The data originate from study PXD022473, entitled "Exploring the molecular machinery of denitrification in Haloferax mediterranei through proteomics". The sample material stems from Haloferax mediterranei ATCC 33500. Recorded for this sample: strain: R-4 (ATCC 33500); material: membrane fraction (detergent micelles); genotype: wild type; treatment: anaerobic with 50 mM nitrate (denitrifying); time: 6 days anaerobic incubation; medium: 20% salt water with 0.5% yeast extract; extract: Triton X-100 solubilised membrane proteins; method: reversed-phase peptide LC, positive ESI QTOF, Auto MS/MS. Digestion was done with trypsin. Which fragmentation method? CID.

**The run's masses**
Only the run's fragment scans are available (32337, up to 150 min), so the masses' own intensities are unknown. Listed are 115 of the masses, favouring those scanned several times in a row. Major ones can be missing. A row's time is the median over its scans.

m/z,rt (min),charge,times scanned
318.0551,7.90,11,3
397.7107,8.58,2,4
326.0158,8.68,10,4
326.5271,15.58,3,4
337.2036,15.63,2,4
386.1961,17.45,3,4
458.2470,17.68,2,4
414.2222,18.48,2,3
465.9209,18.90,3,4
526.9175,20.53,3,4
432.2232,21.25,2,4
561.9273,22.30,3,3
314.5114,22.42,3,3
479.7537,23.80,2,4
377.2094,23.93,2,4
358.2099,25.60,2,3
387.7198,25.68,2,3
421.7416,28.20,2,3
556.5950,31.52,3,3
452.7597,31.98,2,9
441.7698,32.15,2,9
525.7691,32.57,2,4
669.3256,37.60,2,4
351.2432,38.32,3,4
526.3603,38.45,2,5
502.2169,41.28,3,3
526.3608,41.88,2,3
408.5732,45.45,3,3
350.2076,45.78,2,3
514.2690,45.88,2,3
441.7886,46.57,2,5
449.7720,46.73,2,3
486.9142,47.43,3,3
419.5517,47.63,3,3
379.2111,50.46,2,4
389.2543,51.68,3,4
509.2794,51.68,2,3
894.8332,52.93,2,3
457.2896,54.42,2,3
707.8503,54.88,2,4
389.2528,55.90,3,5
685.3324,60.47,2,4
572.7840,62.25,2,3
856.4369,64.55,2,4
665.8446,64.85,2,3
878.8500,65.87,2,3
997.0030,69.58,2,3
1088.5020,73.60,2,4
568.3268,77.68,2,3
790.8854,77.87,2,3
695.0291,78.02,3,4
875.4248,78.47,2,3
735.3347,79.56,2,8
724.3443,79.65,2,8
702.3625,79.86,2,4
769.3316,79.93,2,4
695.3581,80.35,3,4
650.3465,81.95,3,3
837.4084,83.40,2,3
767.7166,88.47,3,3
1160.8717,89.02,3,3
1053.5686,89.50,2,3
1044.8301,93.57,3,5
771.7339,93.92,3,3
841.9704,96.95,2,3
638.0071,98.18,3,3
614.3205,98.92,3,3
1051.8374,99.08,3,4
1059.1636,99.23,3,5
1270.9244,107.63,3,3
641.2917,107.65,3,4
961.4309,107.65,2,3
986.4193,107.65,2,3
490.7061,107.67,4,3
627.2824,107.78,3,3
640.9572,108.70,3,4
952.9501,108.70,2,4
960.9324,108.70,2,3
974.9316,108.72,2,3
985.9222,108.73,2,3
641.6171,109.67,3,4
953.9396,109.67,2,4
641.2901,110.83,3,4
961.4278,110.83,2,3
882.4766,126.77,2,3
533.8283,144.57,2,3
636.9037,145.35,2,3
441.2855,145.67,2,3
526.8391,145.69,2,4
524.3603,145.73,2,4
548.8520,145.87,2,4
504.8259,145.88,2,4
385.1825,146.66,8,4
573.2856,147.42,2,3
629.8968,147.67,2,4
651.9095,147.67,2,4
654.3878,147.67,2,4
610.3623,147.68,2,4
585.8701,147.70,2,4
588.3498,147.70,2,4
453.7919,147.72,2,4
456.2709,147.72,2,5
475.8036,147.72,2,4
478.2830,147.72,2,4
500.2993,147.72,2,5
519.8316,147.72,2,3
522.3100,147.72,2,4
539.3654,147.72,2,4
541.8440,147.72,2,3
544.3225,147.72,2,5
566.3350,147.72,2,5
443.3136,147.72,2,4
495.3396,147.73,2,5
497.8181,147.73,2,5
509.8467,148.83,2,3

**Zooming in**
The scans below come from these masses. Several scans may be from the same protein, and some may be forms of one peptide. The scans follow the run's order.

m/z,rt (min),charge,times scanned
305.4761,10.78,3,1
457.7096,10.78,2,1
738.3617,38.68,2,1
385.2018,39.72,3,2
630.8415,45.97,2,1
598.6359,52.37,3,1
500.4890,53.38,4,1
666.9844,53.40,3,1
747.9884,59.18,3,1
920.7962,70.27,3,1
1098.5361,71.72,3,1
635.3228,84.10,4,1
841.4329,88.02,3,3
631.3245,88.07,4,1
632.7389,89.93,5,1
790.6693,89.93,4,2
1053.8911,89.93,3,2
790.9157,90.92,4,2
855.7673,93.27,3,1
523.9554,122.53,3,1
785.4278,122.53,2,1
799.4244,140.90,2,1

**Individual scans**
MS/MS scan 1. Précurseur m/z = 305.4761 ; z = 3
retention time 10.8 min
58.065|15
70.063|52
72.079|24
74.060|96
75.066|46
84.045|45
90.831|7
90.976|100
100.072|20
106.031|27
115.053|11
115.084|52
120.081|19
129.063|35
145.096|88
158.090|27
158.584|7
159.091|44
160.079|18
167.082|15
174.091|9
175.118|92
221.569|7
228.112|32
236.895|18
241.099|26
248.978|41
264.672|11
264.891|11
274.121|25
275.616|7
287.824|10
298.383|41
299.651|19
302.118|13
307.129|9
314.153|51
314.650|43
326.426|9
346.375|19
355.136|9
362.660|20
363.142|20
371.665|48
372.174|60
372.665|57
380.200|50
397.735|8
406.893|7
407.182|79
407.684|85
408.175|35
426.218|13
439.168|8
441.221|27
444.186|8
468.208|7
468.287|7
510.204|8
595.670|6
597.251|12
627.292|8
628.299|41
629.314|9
Peak assignments: 74.06 [a1]; 175.12 [y1]; 145.10 [a2]; 407.18 [y6^2]; 314.15 [y4^2]; 371.67 [y5^2]; 84.05 [immonium E-18]; 159.09 [immonium W]; 158.09 [y1-17]; 441.22 [y3]; 362.66 [y5-18^2]; 510.20 [internal-ADWH]; 627.29 [y4]; 439.17 [internal-DWH]
Matches:
* TADWHER	0.98

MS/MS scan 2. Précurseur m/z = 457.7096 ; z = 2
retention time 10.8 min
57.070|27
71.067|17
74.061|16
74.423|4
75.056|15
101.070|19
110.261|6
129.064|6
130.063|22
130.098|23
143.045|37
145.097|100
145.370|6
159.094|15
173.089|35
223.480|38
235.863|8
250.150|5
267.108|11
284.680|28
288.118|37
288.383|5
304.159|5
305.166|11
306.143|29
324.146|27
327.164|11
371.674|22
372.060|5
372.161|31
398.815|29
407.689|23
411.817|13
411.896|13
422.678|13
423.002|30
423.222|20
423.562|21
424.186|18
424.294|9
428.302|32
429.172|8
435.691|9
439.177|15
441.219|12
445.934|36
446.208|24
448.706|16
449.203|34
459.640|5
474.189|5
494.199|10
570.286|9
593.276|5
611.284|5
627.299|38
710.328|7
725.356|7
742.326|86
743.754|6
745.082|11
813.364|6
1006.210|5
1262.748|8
Peak assignments: 145.10 [a2]; 742.33 [y5]; 627.30 [y4]; 288.12 [b3]; 173.09 [b2]; 424.19 [y3-17]; 448.71 [parent-18^2]; 74.06 [a1]; 159.09 [immonium W]; 441.22 [y3]; 813.36 [y6]; 304.16 [y2]
Matches:
* TADWHER	0.99

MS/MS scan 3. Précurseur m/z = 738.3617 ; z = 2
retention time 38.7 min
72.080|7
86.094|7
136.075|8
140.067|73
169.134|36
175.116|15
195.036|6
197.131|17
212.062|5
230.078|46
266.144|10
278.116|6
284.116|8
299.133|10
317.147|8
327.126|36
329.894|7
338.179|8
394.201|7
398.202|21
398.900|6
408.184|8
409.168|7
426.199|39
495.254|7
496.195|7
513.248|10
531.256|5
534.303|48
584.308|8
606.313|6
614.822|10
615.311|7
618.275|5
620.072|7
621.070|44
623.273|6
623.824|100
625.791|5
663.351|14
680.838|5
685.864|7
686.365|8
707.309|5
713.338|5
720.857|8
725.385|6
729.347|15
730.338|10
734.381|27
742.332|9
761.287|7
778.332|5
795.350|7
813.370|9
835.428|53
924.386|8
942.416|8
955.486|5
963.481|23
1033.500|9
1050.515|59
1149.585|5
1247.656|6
Peak assignments: 623.82 [y11^2]; 1050.52 [y9]; 835.43 [y7]; 534.30 [y4]; 230.08 [b2]; 426.20 [b4]; 327.13 [b3]; 734.38 [y6]; 963.48 [y8]; 398.20 [a4]; 729.35 [parent-18^2]; 175.12 [y1]; 663.35 [y5]; 614.82 [y11-18^2]; 299.13 [a3]; 813.37 [b8]; 1033.50 [y9-17]; 742.33 [b7]; 136.08 [immonium Y]; 338.18 [y2]; 942.42 [b9]; 408.18 [b4-18]; 317.15 [internal-SQT]; 615.31 [y11-17^2]; 409.17 [b4-17]; 795.35 [b8-18]; 72.08 [immonium V]; 496.20 [b5-17]; 623.27 [b6-18]; 1149.59 [y10]; 680.84 [y12^2]
Matches:
* DNPVSQTAEPVYR	0.99

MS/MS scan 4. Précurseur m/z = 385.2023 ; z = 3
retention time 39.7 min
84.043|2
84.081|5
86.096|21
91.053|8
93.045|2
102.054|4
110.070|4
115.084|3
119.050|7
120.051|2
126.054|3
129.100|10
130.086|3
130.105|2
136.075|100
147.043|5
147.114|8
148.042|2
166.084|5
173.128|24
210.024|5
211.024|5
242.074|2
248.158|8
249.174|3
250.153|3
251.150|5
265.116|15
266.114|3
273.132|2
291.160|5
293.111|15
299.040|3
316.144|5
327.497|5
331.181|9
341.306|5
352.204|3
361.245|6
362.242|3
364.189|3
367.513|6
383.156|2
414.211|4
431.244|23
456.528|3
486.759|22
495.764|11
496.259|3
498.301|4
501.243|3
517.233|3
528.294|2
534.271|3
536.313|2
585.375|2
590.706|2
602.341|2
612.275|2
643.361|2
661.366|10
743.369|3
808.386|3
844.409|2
Peak assignments: 136.08 [immonium Y]; 431.24 [y7^2]; 486.76 [y8-18^2]; 86.10 [immonium L/I]; 293.11 [b2]; 265.12 [a2]; 495.76 [y8^2]; 129.10 [y1-18]; 661.37 [y5]; 331.18 [y5^2]; 147.11 [y1]; 248.16 [y2]; 361.25 [y3]; 251.15 [internal-HL]; 84.08 [immonium K-17]; 110.07 [immonium H]; 498.30 [y4]; 102.05 [immonium E]; 414.21 [internal-IYH]; 130.09 [y1-17]; 501.24 [internal-SIYH]; 643.36 [y5-18]; 84.04 [immonium E-18]; 130.11 [y1-18 isotope]
Matches:
* YESIYHLTK	0.99

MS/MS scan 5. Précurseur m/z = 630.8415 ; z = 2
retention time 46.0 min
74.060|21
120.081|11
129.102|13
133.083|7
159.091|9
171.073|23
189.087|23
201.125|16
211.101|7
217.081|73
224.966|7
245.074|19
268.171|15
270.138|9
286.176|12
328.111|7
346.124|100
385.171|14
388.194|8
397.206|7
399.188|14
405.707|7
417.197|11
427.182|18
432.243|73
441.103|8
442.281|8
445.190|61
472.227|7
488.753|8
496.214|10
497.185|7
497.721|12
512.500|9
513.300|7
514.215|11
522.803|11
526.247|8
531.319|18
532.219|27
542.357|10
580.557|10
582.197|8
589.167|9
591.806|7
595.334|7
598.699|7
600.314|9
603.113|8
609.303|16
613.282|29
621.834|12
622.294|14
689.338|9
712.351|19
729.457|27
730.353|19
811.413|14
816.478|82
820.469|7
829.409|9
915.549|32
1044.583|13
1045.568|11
Peak assignments: 346.12 [b3]; 816.48 [y8]; 217.08 [b2]; 432.24 [y4]; 445.19 [b4]; 915.55 [y9]; 613.28 [b6-18]; 532.22 [b5]; 729.46 [y7]; 189.09 [a2]; 74.06 [a1]; 730.35 [b7]; 712.35 [b7-18]; 245.07 [internal-DE]; 427.18 [b4-18]; 531.32 [y5]; 811.41 [b8-18]; 129.10 [y1-18]; 1044.58 [y10]; 621.83 [parent-18^2]; 286.18 [internal-VSV]; 514.22 [b5-18]; 417.20 [a4]; 522.80 [y10^2]; 829.41 [b8]; 328.11 [b3-18]; 513.30 [y5-18]
Matches:
* TDEVSVVVPTSK	0.99

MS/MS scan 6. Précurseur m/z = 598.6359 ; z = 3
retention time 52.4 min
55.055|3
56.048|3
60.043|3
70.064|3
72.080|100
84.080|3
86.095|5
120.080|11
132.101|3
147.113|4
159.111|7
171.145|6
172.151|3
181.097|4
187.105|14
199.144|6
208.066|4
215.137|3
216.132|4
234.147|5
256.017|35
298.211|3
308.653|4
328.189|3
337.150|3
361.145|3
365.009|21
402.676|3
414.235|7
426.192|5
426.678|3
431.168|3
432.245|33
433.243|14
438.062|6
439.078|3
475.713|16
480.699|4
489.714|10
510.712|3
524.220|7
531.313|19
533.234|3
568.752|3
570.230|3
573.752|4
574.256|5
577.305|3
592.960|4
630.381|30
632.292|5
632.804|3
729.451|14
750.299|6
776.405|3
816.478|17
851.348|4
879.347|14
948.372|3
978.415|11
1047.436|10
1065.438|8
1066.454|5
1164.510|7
Relative to scan 5, this peptide measures about 533.22 Da heavier. The peaks in common include scan 5's y4, y5, y7 and y8. Shifted by that mass: scan 5's b2 to 750.30 (b6 here), b3 to 879.35 (b7 here), b4 to 978.42 (b8 here), b5 to 1065.44 (b9 here).
Peak assignments: 72.08 [immonium V]; 432.25 [y4]; 630.38 [y6]; 531.31 [y5]; 816.48 [y8]; 879.35 [b7]; 729.45 [y7]; 120.08 [immonium F]; 978.42 [b8]; 489.71 [b8^2]; 1047.44 [b9-18]; 1065.44 [b9]; 524.22 [b9-18^2]; 1164.51 [b10]; 414.24 [y4-18]; 750.30 [b6]; 199.14 [internal-VV]; 632.29 [b11^2]; 234.15 [y2]; 574.26 [b10-17^2]; 573.75 [b10-18^2]; 592.96 [parent-17^3]; 216.13 [y2-18]; 480.70 [b8-18^2]; 851.35 [a7]; 147.11 [y1]; 431.17 [b7-18^2]; 84.08 [immonium K-17]; 533.23 [b9^2]; 298.21 [internal-VVV]; 70.06 [immonium P]; 60.04 [immonium S]
Matches:
* FDDRTDEVSVVVPTSK	0.99

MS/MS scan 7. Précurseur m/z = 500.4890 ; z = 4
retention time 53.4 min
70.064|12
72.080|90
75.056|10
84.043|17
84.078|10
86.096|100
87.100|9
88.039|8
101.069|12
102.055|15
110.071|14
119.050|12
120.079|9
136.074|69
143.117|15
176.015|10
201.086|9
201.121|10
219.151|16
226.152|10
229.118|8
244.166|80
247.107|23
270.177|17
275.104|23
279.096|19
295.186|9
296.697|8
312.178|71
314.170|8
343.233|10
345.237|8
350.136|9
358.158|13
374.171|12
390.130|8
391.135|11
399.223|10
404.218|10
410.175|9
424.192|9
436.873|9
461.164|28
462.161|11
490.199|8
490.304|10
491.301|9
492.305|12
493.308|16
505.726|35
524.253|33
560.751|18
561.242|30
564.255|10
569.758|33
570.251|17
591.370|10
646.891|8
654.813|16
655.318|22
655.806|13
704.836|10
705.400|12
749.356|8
Peak assignments: 86.10 [immonium L/I]; 72.08 [immonium V]; 312.18 [y2]; 136.07 [immonium Y]; 505.73 [y8^2]; 569.76 [y9^2]; 524.25 [y4]; 561.24 [y9-17^2]; 461.16 [b4-18]; 655.32 [y11^2 isotope]; 279.10 [internal-YD]; 560.75 [y9-18^2]; 84.04 [immonium E-18]; 654.81 [y11^2]; 102.06 [a1]; 110.07 [immonium H]; 101.07 [immonium Q]; 70.06 [immonium P]; 201.12 [internal-DL-28]; 87.10 [immonium L/I isotope]; 436.87 [y11^3]; 350.14 [internal-AYD]; 424.19 [y7^2]; 410.18 [y3-17]; 201.09 [b2]; 229.12 [internal-DL]; 88.04 [immonium D]
Matches:
* EAYDLVGIQYEGHPDHR	0.90

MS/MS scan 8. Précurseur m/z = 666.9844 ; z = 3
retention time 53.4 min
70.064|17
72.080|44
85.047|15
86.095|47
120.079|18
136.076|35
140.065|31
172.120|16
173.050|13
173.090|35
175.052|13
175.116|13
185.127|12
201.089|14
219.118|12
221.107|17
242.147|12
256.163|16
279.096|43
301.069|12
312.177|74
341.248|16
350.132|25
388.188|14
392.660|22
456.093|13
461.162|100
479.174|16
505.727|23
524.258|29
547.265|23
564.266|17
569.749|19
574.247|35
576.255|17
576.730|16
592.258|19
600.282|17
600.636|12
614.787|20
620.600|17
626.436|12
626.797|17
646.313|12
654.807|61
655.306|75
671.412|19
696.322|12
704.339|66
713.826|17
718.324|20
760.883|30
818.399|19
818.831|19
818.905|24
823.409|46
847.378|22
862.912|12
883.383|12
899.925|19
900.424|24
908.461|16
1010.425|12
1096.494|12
Same neutral mass as scan 7, in a different charge state and at about the same time. Recurring here: that scan's b2, y2, y4, y8^2, y9^2 and y11^2.
Peak assignments: 461.16 [b4-18]; 655.31 [y11^2 isotope]; 312.18 [y2]; 704.34 [y12^2]; 654.81 [y11^2]; 86.10 [immonium L/I]; 72.08 [immonium V]; 279.10 [internal-YD]; 136.08 [immonium Y]; 173.09 [a2]; 574.25 [b5-18]; 760.88 [y13^2]; 524.26 [y4]; 350.13 [internal-AYD]; 900.42 [y15^2 isotope]; 818.91 [y14^2 isotope]; 505.73 [y8^2]; 847.38 [y7]; 718.32 [y6]; 899.93 [y15^2]; 818.40 [y14^2]; 592.26 [b5]; 569.75 [y9^2]; 600.28 [y15^3]; 70.06 [immonium P]; 564.27 [a5]; 479.17 [b4]; 201.09 [b2]; 175.12 [y1]; 242.15 [internal-IQ]; 1010.43 [y8]
Matches:
* EAYDLVGIQYEGHPDHR	0.99

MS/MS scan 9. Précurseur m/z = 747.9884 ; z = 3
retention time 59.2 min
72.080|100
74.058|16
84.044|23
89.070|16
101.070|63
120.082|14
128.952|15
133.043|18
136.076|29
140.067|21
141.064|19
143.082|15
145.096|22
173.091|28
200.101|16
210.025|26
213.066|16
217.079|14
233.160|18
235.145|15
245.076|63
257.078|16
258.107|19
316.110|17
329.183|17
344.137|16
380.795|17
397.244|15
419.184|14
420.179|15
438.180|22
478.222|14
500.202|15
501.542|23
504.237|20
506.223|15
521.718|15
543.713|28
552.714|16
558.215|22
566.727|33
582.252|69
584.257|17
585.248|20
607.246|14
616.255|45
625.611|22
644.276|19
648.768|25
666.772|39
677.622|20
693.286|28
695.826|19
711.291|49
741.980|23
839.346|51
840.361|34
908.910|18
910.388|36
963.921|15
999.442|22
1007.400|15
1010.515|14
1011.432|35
Peak assignments: 72.08 [immonium V]; 582.25 [y4]; 101.07 [immonium Q]; 245.08 [b2]; 839.35 [y6]; 711.29 [y5]; 616.26 [b11^2]; 666.77 [b12^2]; 910.39 [y7]; 1011.43 [y8]; 566.73 [b10^2]; 136.08 [immonium Y]; 173.09 [internal-TA]; 693.29 [y5-18]; 84.04 [immonium E-18]; 741.98 [parent-18^3]; 145.10 [internal-TA-28]; 999.44 [y17^2]; 258.11 [internal-QE]; 133.04 [immonium C(cam)]; 316.11 [b3]; 200.10 [internal-AQ]; 963.92 [y16^2]; 420.18 [y6^2]; 506.22 [y8^2]; 120.08 [immonium F]; 419.18 [y3]; 217.08 [a2]; 607.25 [b11-18^2]
Matches:
* DEAGFDHLSC[Carbamidomethyl]VTAQEYEDR	0.90

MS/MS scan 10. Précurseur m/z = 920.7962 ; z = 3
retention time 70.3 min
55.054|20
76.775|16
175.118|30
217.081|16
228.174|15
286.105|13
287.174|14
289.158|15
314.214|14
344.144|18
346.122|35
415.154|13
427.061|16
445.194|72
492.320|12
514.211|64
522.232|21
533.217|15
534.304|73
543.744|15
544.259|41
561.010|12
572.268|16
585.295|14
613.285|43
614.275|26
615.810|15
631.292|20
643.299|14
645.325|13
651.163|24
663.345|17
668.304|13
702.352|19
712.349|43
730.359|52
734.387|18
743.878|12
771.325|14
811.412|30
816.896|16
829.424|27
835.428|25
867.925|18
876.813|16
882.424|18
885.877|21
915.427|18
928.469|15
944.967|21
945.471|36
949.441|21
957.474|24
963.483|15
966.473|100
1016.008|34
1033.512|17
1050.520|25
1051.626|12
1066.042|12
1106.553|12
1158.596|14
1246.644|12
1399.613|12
Against scan 3, this peptide measures about 1284.66 Da heavier. Shared peaks include that scan's y1, y4, y5, y6, y7, y8 and y9.
Peak assignments: 966.47 [y17^2]; 534.30 [y4]; 445.19 [b4]; 514.21 [b5-18]; 730.36 [b7]; 613.29 [b6-18]; 712.35 [b7-18]; 945.47 [y8-18]; 346.12 [b3]; 1016.01 [y18^2]; 811.41 [b8-18]; 175.12 [y1]; 829.42 [b8]; 1050.52 [y9]; 835.43 [y7]; 957.47 [y17-18^2]; 631.29 [b6]; 734.39 [y6]; 344.14 [internal-DEV]; 1033.51 [y9-17]; 663.35 [y5]; 217.08 [b2]; 572.27 [internal-PTSK[Carbamyl]D]; 963.48 [y8]; 1158.60 [y21^2]; 645.33 [y5-18]; 1246.64 [y11]; 1106.55 [y20-17^2]
Matches:
* TDEVSVVVPTSK[Carbamyl]DNPVSQTAEPVYR	0.85
* anything else	0.15

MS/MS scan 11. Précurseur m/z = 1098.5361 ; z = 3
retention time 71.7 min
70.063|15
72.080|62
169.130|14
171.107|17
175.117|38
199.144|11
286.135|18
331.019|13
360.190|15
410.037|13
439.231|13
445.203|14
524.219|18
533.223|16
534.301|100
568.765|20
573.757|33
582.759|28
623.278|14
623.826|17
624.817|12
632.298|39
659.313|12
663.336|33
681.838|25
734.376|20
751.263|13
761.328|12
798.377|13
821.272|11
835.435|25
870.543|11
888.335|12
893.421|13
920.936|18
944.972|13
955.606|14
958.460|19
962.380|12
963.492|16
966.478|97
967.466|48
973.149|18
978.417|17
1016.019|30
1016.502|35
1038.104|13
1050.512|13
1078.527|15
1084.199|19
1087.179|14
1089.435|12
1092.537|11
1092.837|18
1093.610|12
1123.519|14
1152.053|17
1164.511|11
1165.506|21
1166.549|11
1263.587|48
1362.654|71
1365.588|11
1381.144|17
Against scan 10, this peptide measures about 533.22 Da heavier. Recurring here: scan 10's y4, y5, y6, y7, y8, y9, y17^2 and y18^2. Moved by the same mass: scan 10's b4 to 978.42 (b8 here), b6 to 1164.51 (b10 here), b7 to 1263.59 (b11 here), b8 to 1362.65 (b12 here).
Peak assignments: 534.30 [y4]; 966.48 [y17^2]; 1362.65 [b12]; 72.08 [immonium V]; 1263.59 [b11]; 967.47 [b17^2]; 632.30 [b11^2]; 175.12 [y1]; 663.34 [y5]; 573.76 [b10-18^2]; 1016.02 [y18^2]; 582.76 [b10^2]; 681.84 [b12^2]; 835.44 [y7]; 734.38 [y6]; 958.46 [b17-18^2]; 524.22 [b9-18^2]; 978.42 [b8]; 623.83 [y11^2]; 963.49 [y8]; 533.22 [b9^2]; 70.06 [immonium P]; 360.19 [internal-TSK[Carbamyl]]; 1050.51 [y9]; 199.14 [internal-VV]; 1164.51 [b10]; 1092.54 [parent-18^3]
Matches:
* FDDRTDEVSVVVPTSK[Carbamyl]DNPVSQTAEPVYR	0.90

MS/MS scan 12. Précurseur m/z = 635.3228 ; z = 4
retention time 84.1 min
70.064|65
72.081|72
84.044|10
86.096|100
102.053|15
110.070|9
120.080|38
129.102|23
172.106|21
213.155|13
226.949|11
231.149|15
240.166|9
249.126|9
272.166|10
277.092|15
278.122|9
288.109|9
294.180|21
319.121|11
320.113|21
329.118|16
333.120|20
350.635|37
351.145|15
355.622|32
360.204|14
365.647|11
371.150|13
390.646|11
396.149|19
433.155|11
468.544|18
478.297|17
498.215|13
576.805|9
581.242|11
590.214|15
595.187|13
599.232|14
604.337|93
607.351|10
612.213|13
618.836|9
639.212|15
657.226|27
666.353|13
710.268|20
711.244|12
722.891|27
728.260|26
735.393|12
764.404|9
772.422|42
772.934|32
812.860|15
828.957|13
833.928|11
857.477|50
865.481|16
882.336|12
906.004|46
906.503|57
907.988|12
Peak assignments: 86.10 [immonium L/I]; 604.34 [y16^3]; 72.08 [immonium V]; 70.06 [immonium P]; 906.50 [y16^2 isotope]; 857.48 [y15^2]; 906.00 [y16^2]; 772.42 [y13^2]; 120.08 [immonium F]; 657.23 [b5]; 722.89 [y12^2]; 728.26 [b6]; 129.10 [y1-18]; 320.11 [b5-18^2]; 294.18 [y2]; 333.12 [internal-M[Oxidation]NA]; 396.15 [b3]; 478.30 [y4]; 329.12 [b5^2]; 639.21 [b5-18]; 102.05 [a1]; 828.96 [y14^2]; 498.22 [b9^2]; 666.35 [y11^2]; 735.39 [y6]; 711.24 [b6-17]; 882.34 [b8]; 433.16 [b8-17^2]; 607.35 [y5]; 84.04 [immonium E-18]; 110.07 [immonium H]
Matches:
* EEHM[Oxidation]NAPGLVIRPDEVQEALFK	0.99

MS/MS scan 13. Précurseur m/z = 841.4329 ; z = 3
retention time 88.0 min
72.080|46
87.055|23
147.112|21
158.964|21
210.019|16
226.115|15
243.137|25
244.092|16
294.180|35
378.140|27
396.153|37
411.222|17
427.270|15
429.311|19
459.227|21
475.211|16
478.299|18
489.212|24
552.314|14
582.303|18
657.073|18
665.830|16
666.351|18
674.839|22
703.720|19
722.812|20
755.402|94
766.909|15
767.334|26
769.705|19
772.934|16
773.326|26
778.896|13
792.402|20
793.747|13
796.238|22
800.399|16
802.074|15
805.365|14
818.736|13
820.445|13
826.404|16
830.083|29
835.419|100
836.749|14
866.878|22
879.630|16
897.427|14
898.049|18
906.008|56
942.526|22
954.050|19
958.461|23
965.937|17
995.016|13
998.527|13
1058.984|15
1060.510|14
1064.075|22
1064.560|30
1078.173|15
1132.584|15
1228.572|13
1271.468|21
Against scan 12, this peptide measures about 15.99 Da lighter. Shared peaks include that scan's b3, y2, y4, y11^2 and y16^2.
Peak assignments: 835.42 [parent-18^3]; 906.01 [y16^2]; 72.08 [immonium V]; 396.15 [b3]; 294.18 [y2]; 378.14 [b3-18]; 87.06 [immonium N]; 958.46 [b17^2]; 1064.08 [y19^2]; 147.11 [y1]; 478.30 [y4]; 666.35 [y11^2]; 665.83 [b12-17^2]; 1132.58 [y20^2]; 226.12 [internal-APG]; 1060.51 [y9-18]; 998.53 [y18^2]; 820.45 [y14-17^2]
Matches:
* EEHMNAPGLVIRPDEVQEALFK	0.90

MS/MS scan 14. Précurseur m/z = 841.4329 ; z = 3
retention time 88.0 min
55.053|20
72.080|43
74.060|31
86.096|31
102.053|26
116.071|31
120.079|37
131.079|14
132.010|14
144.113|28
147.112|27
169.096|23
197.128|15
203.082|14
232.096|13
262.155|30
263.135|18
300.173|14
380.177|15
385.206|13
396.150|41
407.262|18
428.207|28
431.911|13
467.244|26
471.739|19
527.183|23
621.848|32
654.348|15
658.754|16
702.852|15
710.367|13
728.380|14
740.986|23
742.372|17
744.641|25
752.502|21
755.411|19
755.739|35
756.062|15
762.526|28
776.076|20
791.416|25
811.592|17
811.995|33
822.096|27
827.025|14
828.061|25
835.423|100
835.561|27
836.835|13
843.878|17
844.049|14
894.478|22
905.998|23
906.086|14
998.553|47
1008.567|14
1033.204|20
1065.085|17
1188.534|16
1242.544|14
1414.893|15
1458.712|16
The same precursor as scan 13 and at about the same time. Recurring here: that scan's b3, y1 and y16^2.
Peak assignments: 835.42 [parent-18^3]; 998.55 [y18^2]; 72.08 [immonium V]; 396.15 [b3]; 120.08 [immonium F]; 86.10 [immonium L/I]; 74.06 [y1^2]; 147.11 [y1]; 102.05 [a1]; 527.18 [b4]; 906.00 [y16^2]; 407.26 [y3]
Matches:
* EEHMNAPGLVIRPDEVQEALFK	0.60
* anything else	0.40

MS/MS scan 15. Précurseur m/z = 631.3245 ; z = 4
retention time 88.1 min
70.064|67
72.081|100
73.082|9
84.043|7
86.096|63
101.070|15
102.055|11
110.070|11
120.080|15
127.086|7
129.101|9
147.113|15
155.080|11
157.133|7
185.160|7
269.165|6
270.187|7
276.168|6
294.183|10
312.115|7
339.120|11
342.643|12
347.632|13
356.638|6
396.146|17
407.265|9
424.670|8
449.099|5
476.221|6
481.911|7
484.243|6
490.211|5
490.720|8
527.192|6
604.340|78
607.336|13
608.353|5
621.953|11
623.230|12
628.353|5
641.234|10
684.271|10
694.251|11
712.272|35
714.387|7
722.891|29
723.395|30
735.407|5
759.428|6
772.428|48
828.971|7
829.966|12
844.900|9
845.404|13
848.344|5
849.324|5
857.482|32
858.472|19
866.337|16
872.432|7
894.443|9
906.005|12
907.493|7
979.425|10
The same neutral mass as scan 13, at another charge and at about the same time. The peaks in common include scan 13's b3, y1, y2 and y16^2.
Peak assignments: 72.08 [immonium V]; 604.34 [y16^3]; 70.06 [immonium P]; 86.10 [immonium L/I]; 772.43 [y13^2]; 712.27 [b6]; 857.48 [y15^2]; 723.40 [y12^2 isotope]; 722.89 [y12^2]; 396.15 [b3]; 866.34 [b8]; 101.07 [immonium Q]; 120.08 [immonium F]; 147.11 [y1]; 607.34 [y5]; 347.63 [b6-18^2]; 845.40 [b15^2 isotope]; 906.01 [y16^2]; 623.23 [b5-18]; 110.07 [immonium H]; 694.25 [b6-18]; 102.06 [a1]; 155.08 [internal-PG]; 641.23 [b5]; 979.43 [b9]; 294.18 [y2]; 407.27 [y3]; 129.10 [y1-18]; 844.90 [b15^2]; 894.44 [b16^2]; 424.67 [b8-18^2]; 714.39 [y12-17^2]; 84.04 [immonium E-18]; 828.97 [y14^2]; 312.12 [b5-18^2]; 127.09 [internal-PG-28]; 356.64 [b6^2]; 276.17 [y2-18]; 527.19 [b4]; 490.21 [b9^2]; 848.34 [b8-18]; 735.41 [y6]; 849.32 [b8-17]
Matches:
* EEHMNAPGLVIRPDEVQEALFK	0.99

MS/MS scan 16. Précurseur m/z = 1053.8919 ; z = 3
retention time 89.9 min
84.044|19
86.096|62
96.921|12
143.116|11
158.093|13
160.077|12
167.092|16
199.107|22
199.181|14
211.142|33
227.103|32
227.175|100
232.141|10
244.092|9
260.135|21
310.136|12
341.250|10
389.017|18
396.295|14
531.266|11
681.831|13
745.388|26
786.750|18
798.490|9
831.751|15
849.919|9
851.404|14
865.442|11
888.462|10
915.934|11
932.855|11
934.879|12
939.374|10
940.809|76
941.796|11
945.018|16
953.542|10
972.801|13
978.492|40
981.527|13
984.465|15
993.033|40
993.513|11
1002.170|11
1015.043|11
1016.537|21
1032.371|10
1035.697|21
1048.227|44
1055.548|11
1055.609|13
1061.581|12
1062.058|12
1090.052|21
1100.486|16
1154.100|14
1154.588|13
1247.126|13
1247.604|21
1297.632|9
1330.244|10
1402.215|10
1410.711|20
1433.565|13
Peak assignments: 227.18 [b2]; 940.81 [y24^3]; 86.10 [immonium L/I]; 1048.23 [parent-17^3]; 978.49 [y25^3]; 993.03 [y17^2]; 745.39 [y12^2]; 1090.05 [y19^2]; 1410.71 [y24^2]; 84.04 [immonium E-18]; 1154.10 [y20^2]; 199.18 [a2]; 158.09 [y1-17]; 1247.13 [y21^2]; 981.53 [b8]; 1402.22 [y24-17^2]; 953.54 [a8]; 798.49 [y7]
Matches:
* ILLPETWQGHPLGLDYDQERPQIATLR	0.90

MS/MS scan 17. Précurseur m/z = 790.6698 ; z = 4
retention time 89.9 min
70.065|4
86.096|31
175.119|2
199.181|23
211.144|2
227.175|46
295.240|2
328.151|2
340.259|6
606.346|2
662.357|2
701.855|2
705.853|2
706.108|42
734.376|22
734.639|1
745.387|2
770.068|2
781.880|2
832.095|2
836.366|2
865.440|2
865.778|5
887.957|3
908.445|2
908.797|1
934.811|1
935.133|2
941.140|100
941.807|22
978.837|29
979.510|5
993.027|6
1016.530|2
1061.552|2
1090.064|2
Same neutral mass as scan 16, at another charge and at about the same time. Recurring here: that scan's b2, y12^2, y17^2 and y19^2.
Peak assignments: 227.18 [b2]; 86.10 [immonium L/I]; 199.18 [a2]; 340.26 [b3]; 993.03 [y17^2]; 865.78 [y22^3 isotope]; 70.07 [immonium P]; 887.96 [y15^2]; 705.85 [y24^4]; 328.15 [internal-PET]; 662.36 [y17^3]; 865.44 [y22^3]; 606.35 [y10^2]; 175.12 [y1]; 1090.06 [y19^2]; 745.39 [y12^2]; 1061.55 [y18^2]
Matches:
* ILLPETWQGHPLGLDYDQERPQIATLR	0.90

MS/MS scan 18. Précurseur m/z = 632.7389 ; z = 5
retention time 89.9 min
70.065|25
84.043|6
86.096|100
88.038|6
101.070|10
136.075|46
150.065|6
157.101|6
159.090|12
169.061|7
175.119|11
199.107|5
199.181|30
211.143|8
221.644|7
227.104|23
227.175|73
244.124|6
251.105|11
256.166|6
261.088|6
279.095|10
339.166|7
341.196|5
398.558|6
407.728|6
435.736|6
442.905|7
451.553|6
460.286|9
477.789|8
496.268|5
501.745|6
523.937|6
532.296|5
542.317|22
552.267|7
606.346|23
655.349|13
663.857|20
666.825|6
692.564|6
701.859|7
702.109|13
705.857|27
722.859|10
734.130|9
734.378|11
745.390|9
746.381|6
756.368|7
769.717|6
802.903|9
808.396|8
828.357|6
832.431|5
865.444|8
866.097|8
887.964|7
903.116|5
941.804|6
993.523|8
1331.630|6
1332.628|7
Same neutral mass as scan 17, at another charge and at about the same time. The peaks in common include scan 17's b2, y1, y10^2, y12^2, y15^2 and y22^3.
Peak assignments: 86.10 [immonium L/I]; 227.18 [b2]; 136.08 [immonium Y]; 199.18 [a2]; 70.07 [immonium P]; 606.35 [y10^2]; 227.10 [internal-PE]; 542.32 [y9^2]; 663.86 [y11^2]; 655.35 [y11-17^2]; 159.09 [immonium W]; 175.12 [y1]; 279.10 [internal-DY]; 101.07 [immonium Q]; 460.29 [y4]; 745.39 [y12^2]; 802.90 [y13^2]; 477.79 [y8^2]; 865.44 [y22^3]; 211.14 [internal-LP]; 442.91 [y11^3]; 887.96 [y15^2]; 221.64 [y4-18^2]; 88.04 [immonium D]; 199.11 [internal-PE-28]
Matches:
* ILLPETWQGHPLGLDYDQERPQIATLR	0.90

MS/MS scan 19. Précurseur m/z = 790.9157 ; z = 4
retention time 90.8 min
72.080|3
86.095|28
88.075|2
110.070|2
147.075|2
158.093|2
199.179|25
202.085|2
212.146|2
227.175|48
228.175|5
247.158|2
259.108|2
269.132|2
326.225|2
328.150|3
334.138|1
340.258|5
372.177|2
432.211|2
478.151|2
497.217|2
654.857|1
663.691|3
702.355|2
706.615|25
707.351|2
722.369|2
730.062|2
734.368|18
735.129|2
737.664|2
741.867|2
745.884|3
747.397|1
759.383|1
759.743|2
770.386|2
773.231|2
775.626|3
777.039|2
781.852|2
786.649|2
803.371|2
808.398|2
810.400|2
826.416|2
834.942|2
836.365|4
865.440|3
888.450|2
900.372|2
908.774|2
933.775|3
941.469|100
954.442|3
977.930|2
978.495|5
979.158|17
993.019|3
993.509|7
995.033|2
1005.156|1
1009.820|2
Peak assignments: 227.18 [b2]; 86.10 [immonium L/I]; 199.18 [a2]; 734.37 [y25^4]; 993.51 [y17^2]; 340.26 [b3]; 328.15 [internal-PET]; 745.88 [y12^2]; 786.65 [parent-17^4]; 110.07 [immonium H]; 908.77 [y23^3]; 158.09 [y1-17]; 888.45 [y15^2]
Matches:
* ILLPETWQGHPLGLDYDQ[Deamidated]ERPQIATLR	0.30
* ILLPETWQGHPLGLDYDQERPQ[Deamidated]IATLR	0.25
* anything else	0.45

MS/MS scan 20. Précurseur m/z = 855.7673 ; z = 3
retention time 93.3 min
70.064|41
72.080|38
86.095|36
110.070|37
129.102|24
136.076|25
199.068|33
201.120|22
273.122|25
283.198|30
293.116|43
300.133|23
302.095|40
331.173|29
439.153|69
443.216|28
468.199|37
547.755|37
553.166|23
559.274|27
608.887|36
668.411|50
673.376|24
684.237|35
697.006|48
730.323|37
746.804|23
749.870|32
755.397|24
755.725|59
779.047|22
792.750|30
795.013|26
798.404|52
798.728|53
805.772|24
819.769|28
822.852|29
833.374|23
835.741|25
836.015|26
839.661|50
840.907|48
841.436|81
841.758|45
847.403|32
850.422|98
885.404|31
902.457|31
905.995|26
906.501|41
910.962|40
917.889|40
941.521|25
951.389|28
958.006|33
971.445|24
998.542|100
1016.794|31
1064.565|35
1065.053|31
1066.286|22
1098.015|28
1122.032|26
Peak assignments: 998.54 [y18^2]; 439.15 [b3]; 755.73 [y20^3 isotope]; 798.40 [y21^3]; 906.50 [y16^2 isotope]; 70.06 [immonium P]; 302.10 [b2]; 72.08 [immonium V]; 110.07 [immonium H]; 86.10 [immonium L/I]; 684.24 [b5]; 906.00 [y16^2]; 941.52 [y17^2]; 129.10 [y1-18]; 755.40 [y20^3]; 971.45 [b17-17^2]
Matches:
* [Carbamyl]-EEHMNAPGLVIRPDEVQEALFK	0.40
* anything else	0.60

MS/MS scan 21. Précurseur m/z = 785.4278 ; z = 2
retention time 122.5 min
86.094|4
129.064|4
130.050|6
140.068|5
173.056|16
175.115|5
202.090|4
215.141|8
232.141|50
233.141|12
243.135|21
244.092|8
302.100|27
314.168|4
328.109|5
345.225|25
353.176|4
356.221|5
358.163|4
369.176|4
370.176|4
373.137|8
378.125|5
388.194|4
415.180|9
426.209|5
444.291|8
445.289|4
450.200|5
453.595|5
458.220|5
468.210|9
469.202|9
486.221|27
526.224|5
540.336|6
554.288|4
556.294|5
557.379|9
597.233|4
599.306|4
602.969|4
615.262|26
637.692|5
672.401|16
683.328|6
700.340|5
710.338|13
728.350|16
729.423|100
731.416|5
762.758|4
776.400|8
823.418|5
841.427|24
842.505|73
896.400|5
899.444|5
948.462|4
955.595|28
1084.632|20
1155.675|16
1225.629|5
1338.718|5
Peak assignments: 729.42 [y7]; 842.51 [y8]; 232.14 [y2]; 955.60 [y9]; 486.22 [b5]; 302.10 [b3]; 615.26 [b6]; 345.23 [y3]; 841.43 [b8]; 243.14 [internal-EL]; 1084.63 [y10]; 728.35 [b7]; 1155.68 [y11]; 173.06 [b2]; 672.40 [y6]; 710.34 [b7-18]; 557.38 [y5]; 468.21 [b5-18]; 415.18 [b4]; 444.29 [y4]; 215.14 [internal-EL-28]; 356.22 [internal-ELL]; 1338.72 [b13]; 1225.63 [b12]; 823.42 [b8-18]; 358.16 [internal-DEL]; 86.09 [immonium L/I]
Matches:
* GDELAELLGDLVIGR	0.99

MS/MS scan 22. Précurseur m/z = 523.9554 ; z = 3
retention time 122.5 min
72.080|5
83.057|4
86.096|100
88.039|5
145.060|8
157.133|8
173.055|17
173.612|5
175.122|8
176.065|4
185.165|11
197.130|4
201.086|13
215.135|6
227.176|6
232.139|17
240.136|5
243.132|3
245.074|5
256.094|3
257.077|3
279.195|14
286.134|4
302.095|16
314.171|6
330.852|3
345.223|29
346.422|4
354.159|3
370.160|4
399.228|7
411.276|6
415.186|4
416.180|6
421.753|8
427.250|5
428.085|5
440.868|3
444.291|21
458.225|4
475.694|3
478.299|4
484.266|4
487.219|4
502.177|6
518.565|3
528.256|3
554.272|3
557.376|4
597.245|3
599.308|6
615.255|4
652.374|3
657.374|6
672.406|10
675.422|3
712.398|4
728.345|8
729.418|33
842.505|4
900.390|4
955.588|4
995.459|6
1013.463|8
The same neutral mass as scan 21, in a different charge state and at about the same time. The peaks in common include scan 21's y2, y3, y4, y5, y6, y7, y8 and y9.
Peak assignments: 86.10 [immonium L/I]; 729.42 [y7]; 345.22 [y3]; 444.29 [y4]; 232.14 [y2]; 173.06 [b2]; 302.10 [b3]; 279.20 [y5^2]; 201.09 [internal-AE]; 672.41 [y6]; 175.12 [y1]; 145.06 [a2]; 421.75 [y8^2]; 728.35 [b7]; 1013.46 [b10]; 314.17 [internal-ELA]; 227.18 [internal-LL]; 995.46 [b10-18]; 72.08 [immonium V]; 245.07 [internal-DE]; 88.04 [immonium D]; 427.25 [internal-LAEL]; 842.51 [y8]; 712.40 [y7-17]; 478.30 [y9^2]; 557.38 [y5]; 615.26 [b6]; 955.59 [y9]; 415.19 [b4]; 243.13 [internal-EL]; 597.25 [b6-18]
Matches:
* GDELAELLGDLVIGR	0.99

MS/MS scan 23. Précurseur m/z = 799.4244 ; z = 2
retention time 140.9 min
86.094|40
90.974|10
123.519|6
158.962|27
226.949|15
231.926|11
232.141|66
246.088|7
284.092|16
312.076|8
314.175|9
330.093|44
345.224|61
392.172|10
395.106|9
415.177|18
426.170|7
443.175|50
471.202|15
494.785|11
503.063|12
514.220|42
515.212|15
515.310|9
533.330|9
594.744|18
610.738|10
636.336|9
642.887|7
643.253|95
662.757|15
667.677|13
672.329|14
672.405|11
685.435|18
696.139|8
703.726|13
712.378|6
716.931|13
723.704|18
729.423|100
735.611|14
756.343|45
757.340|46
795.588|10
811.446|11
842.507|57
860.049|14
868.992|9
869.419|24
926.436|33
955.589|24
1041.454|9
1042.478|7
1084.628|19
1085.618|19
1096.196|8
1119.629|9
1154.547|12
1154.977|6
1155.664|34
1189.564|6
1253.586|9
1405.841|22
Compared with scan 22, this peptide measures about 27.99 Da heavier. Shared peaks include scan 22's y2, y3, y6, y7, y8 and y9. Shifted by that mass: scan 22's b3 to 330.09, b4 to 443.18, b6 to 643.25, b7 to 756.34, b10 to 1041.45.
Peak assignments: 729.42 [y7]; 643.25 [b6]; 232.14 [y2]; 345.22 [y3]; 842.51 [y8]; 443.18 [b4]; 756.34 [b7]; 330.09 [b3]; 514.22 [b5]; 86.09 [immonium L/I]; 1155.66 [y11]; 926.44 [b9]; 869.42 [b8]; 955.59 [y9]; 1084.63 [y10]; 415.18 [a4]; 1154.55 [b11]; 672.41 [y6]; 1041.45 [b10]; 312.08 [b3-18]
Matches:
* [Formyl]-GDELAELLGDLVIGR	0.90

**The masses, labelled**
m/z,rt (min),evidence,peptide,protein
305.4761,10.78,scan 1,TADWHER,nuoCD
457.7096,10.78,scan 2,TADWHER,nuoCD
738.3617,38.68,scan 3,DNPVSQTAEPVYR,nuoCD
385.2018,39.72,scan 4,YESIYHLTK,nuoCD
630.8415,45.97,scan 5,TDEVSVVVPTSK,nuoCD
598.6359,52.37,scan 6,FDDRTDEVSVVVPTSK,nuoCD
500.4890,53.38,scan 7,EAYDLVGIQYEGHPDHR,nuoCD
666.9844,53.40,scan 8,EAYDLVGIQYEGHPDHR,nuoCD
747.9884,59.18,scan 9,DEAGFDHLSC[Carbamidomethyl]VTAQEYEDR,nuoCD
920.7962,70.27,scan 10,TDEVSVVVPTSK[Carbamyl]DNPVSQTAEPVYR,nuoCD
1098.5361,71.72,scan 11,FDDRTDEVSVVVPTSK[Carbamyl]DNPVSQTAEPVYR,nuoCD
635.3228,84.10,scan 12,EEHM[Oxidation]NAPGLVIRPDEVQEALFK,nuoCD
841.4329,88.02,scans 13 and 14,EEHMNAPGLVIRPDEVQEALFK,nuoCD
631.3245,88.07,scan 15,EEHMNAPGLVIRPDEVQEALFK,nuoCD
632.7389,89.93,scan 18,ILLPETWQGHPLGLDYDQERPQIATLR,nuoCD
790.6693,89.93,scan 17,ILLPETWQGHPLGLDYDQERPQIATLR,nuoCD
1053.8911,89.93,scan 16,ILLPETWQGHPLGLDYDQERPQIATLR,nuoCD
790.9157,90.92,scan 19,ILLPETWQGHPLGLDYDQ[Deamidated]ERPQIATLR (only a guess),"nuoCD, if the peptide is right"
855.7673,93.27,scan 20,[Carbamyl]-EEHMNAPGLVIRPDEVQEALFK (only a guess),"nuoCD, if the peptide is right"
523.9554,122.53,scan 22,GDELAELLGDLVIGR,nuoCD
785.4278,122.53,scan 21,GDELAELLGDLVIGR,nuoCD
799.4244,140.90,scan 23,[Formyl]-GDELAELLGDLVIGR,nuoCD

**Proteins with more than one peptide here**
- Scans 1, 2, 3, 4, 5, 6, 7, 8, 9, 10, 11, 12, 13, 15, 16, 17, 18, 21, 22 and 23: 12 peptides of NADH dehydrogenase, subunit CD (Ubiquinone) (nuoCD, I3R386). These scans cover residues 21-57, 60-140 and 142-168 of its 557 residues. Scans 14, 19 and 20 may belong here too.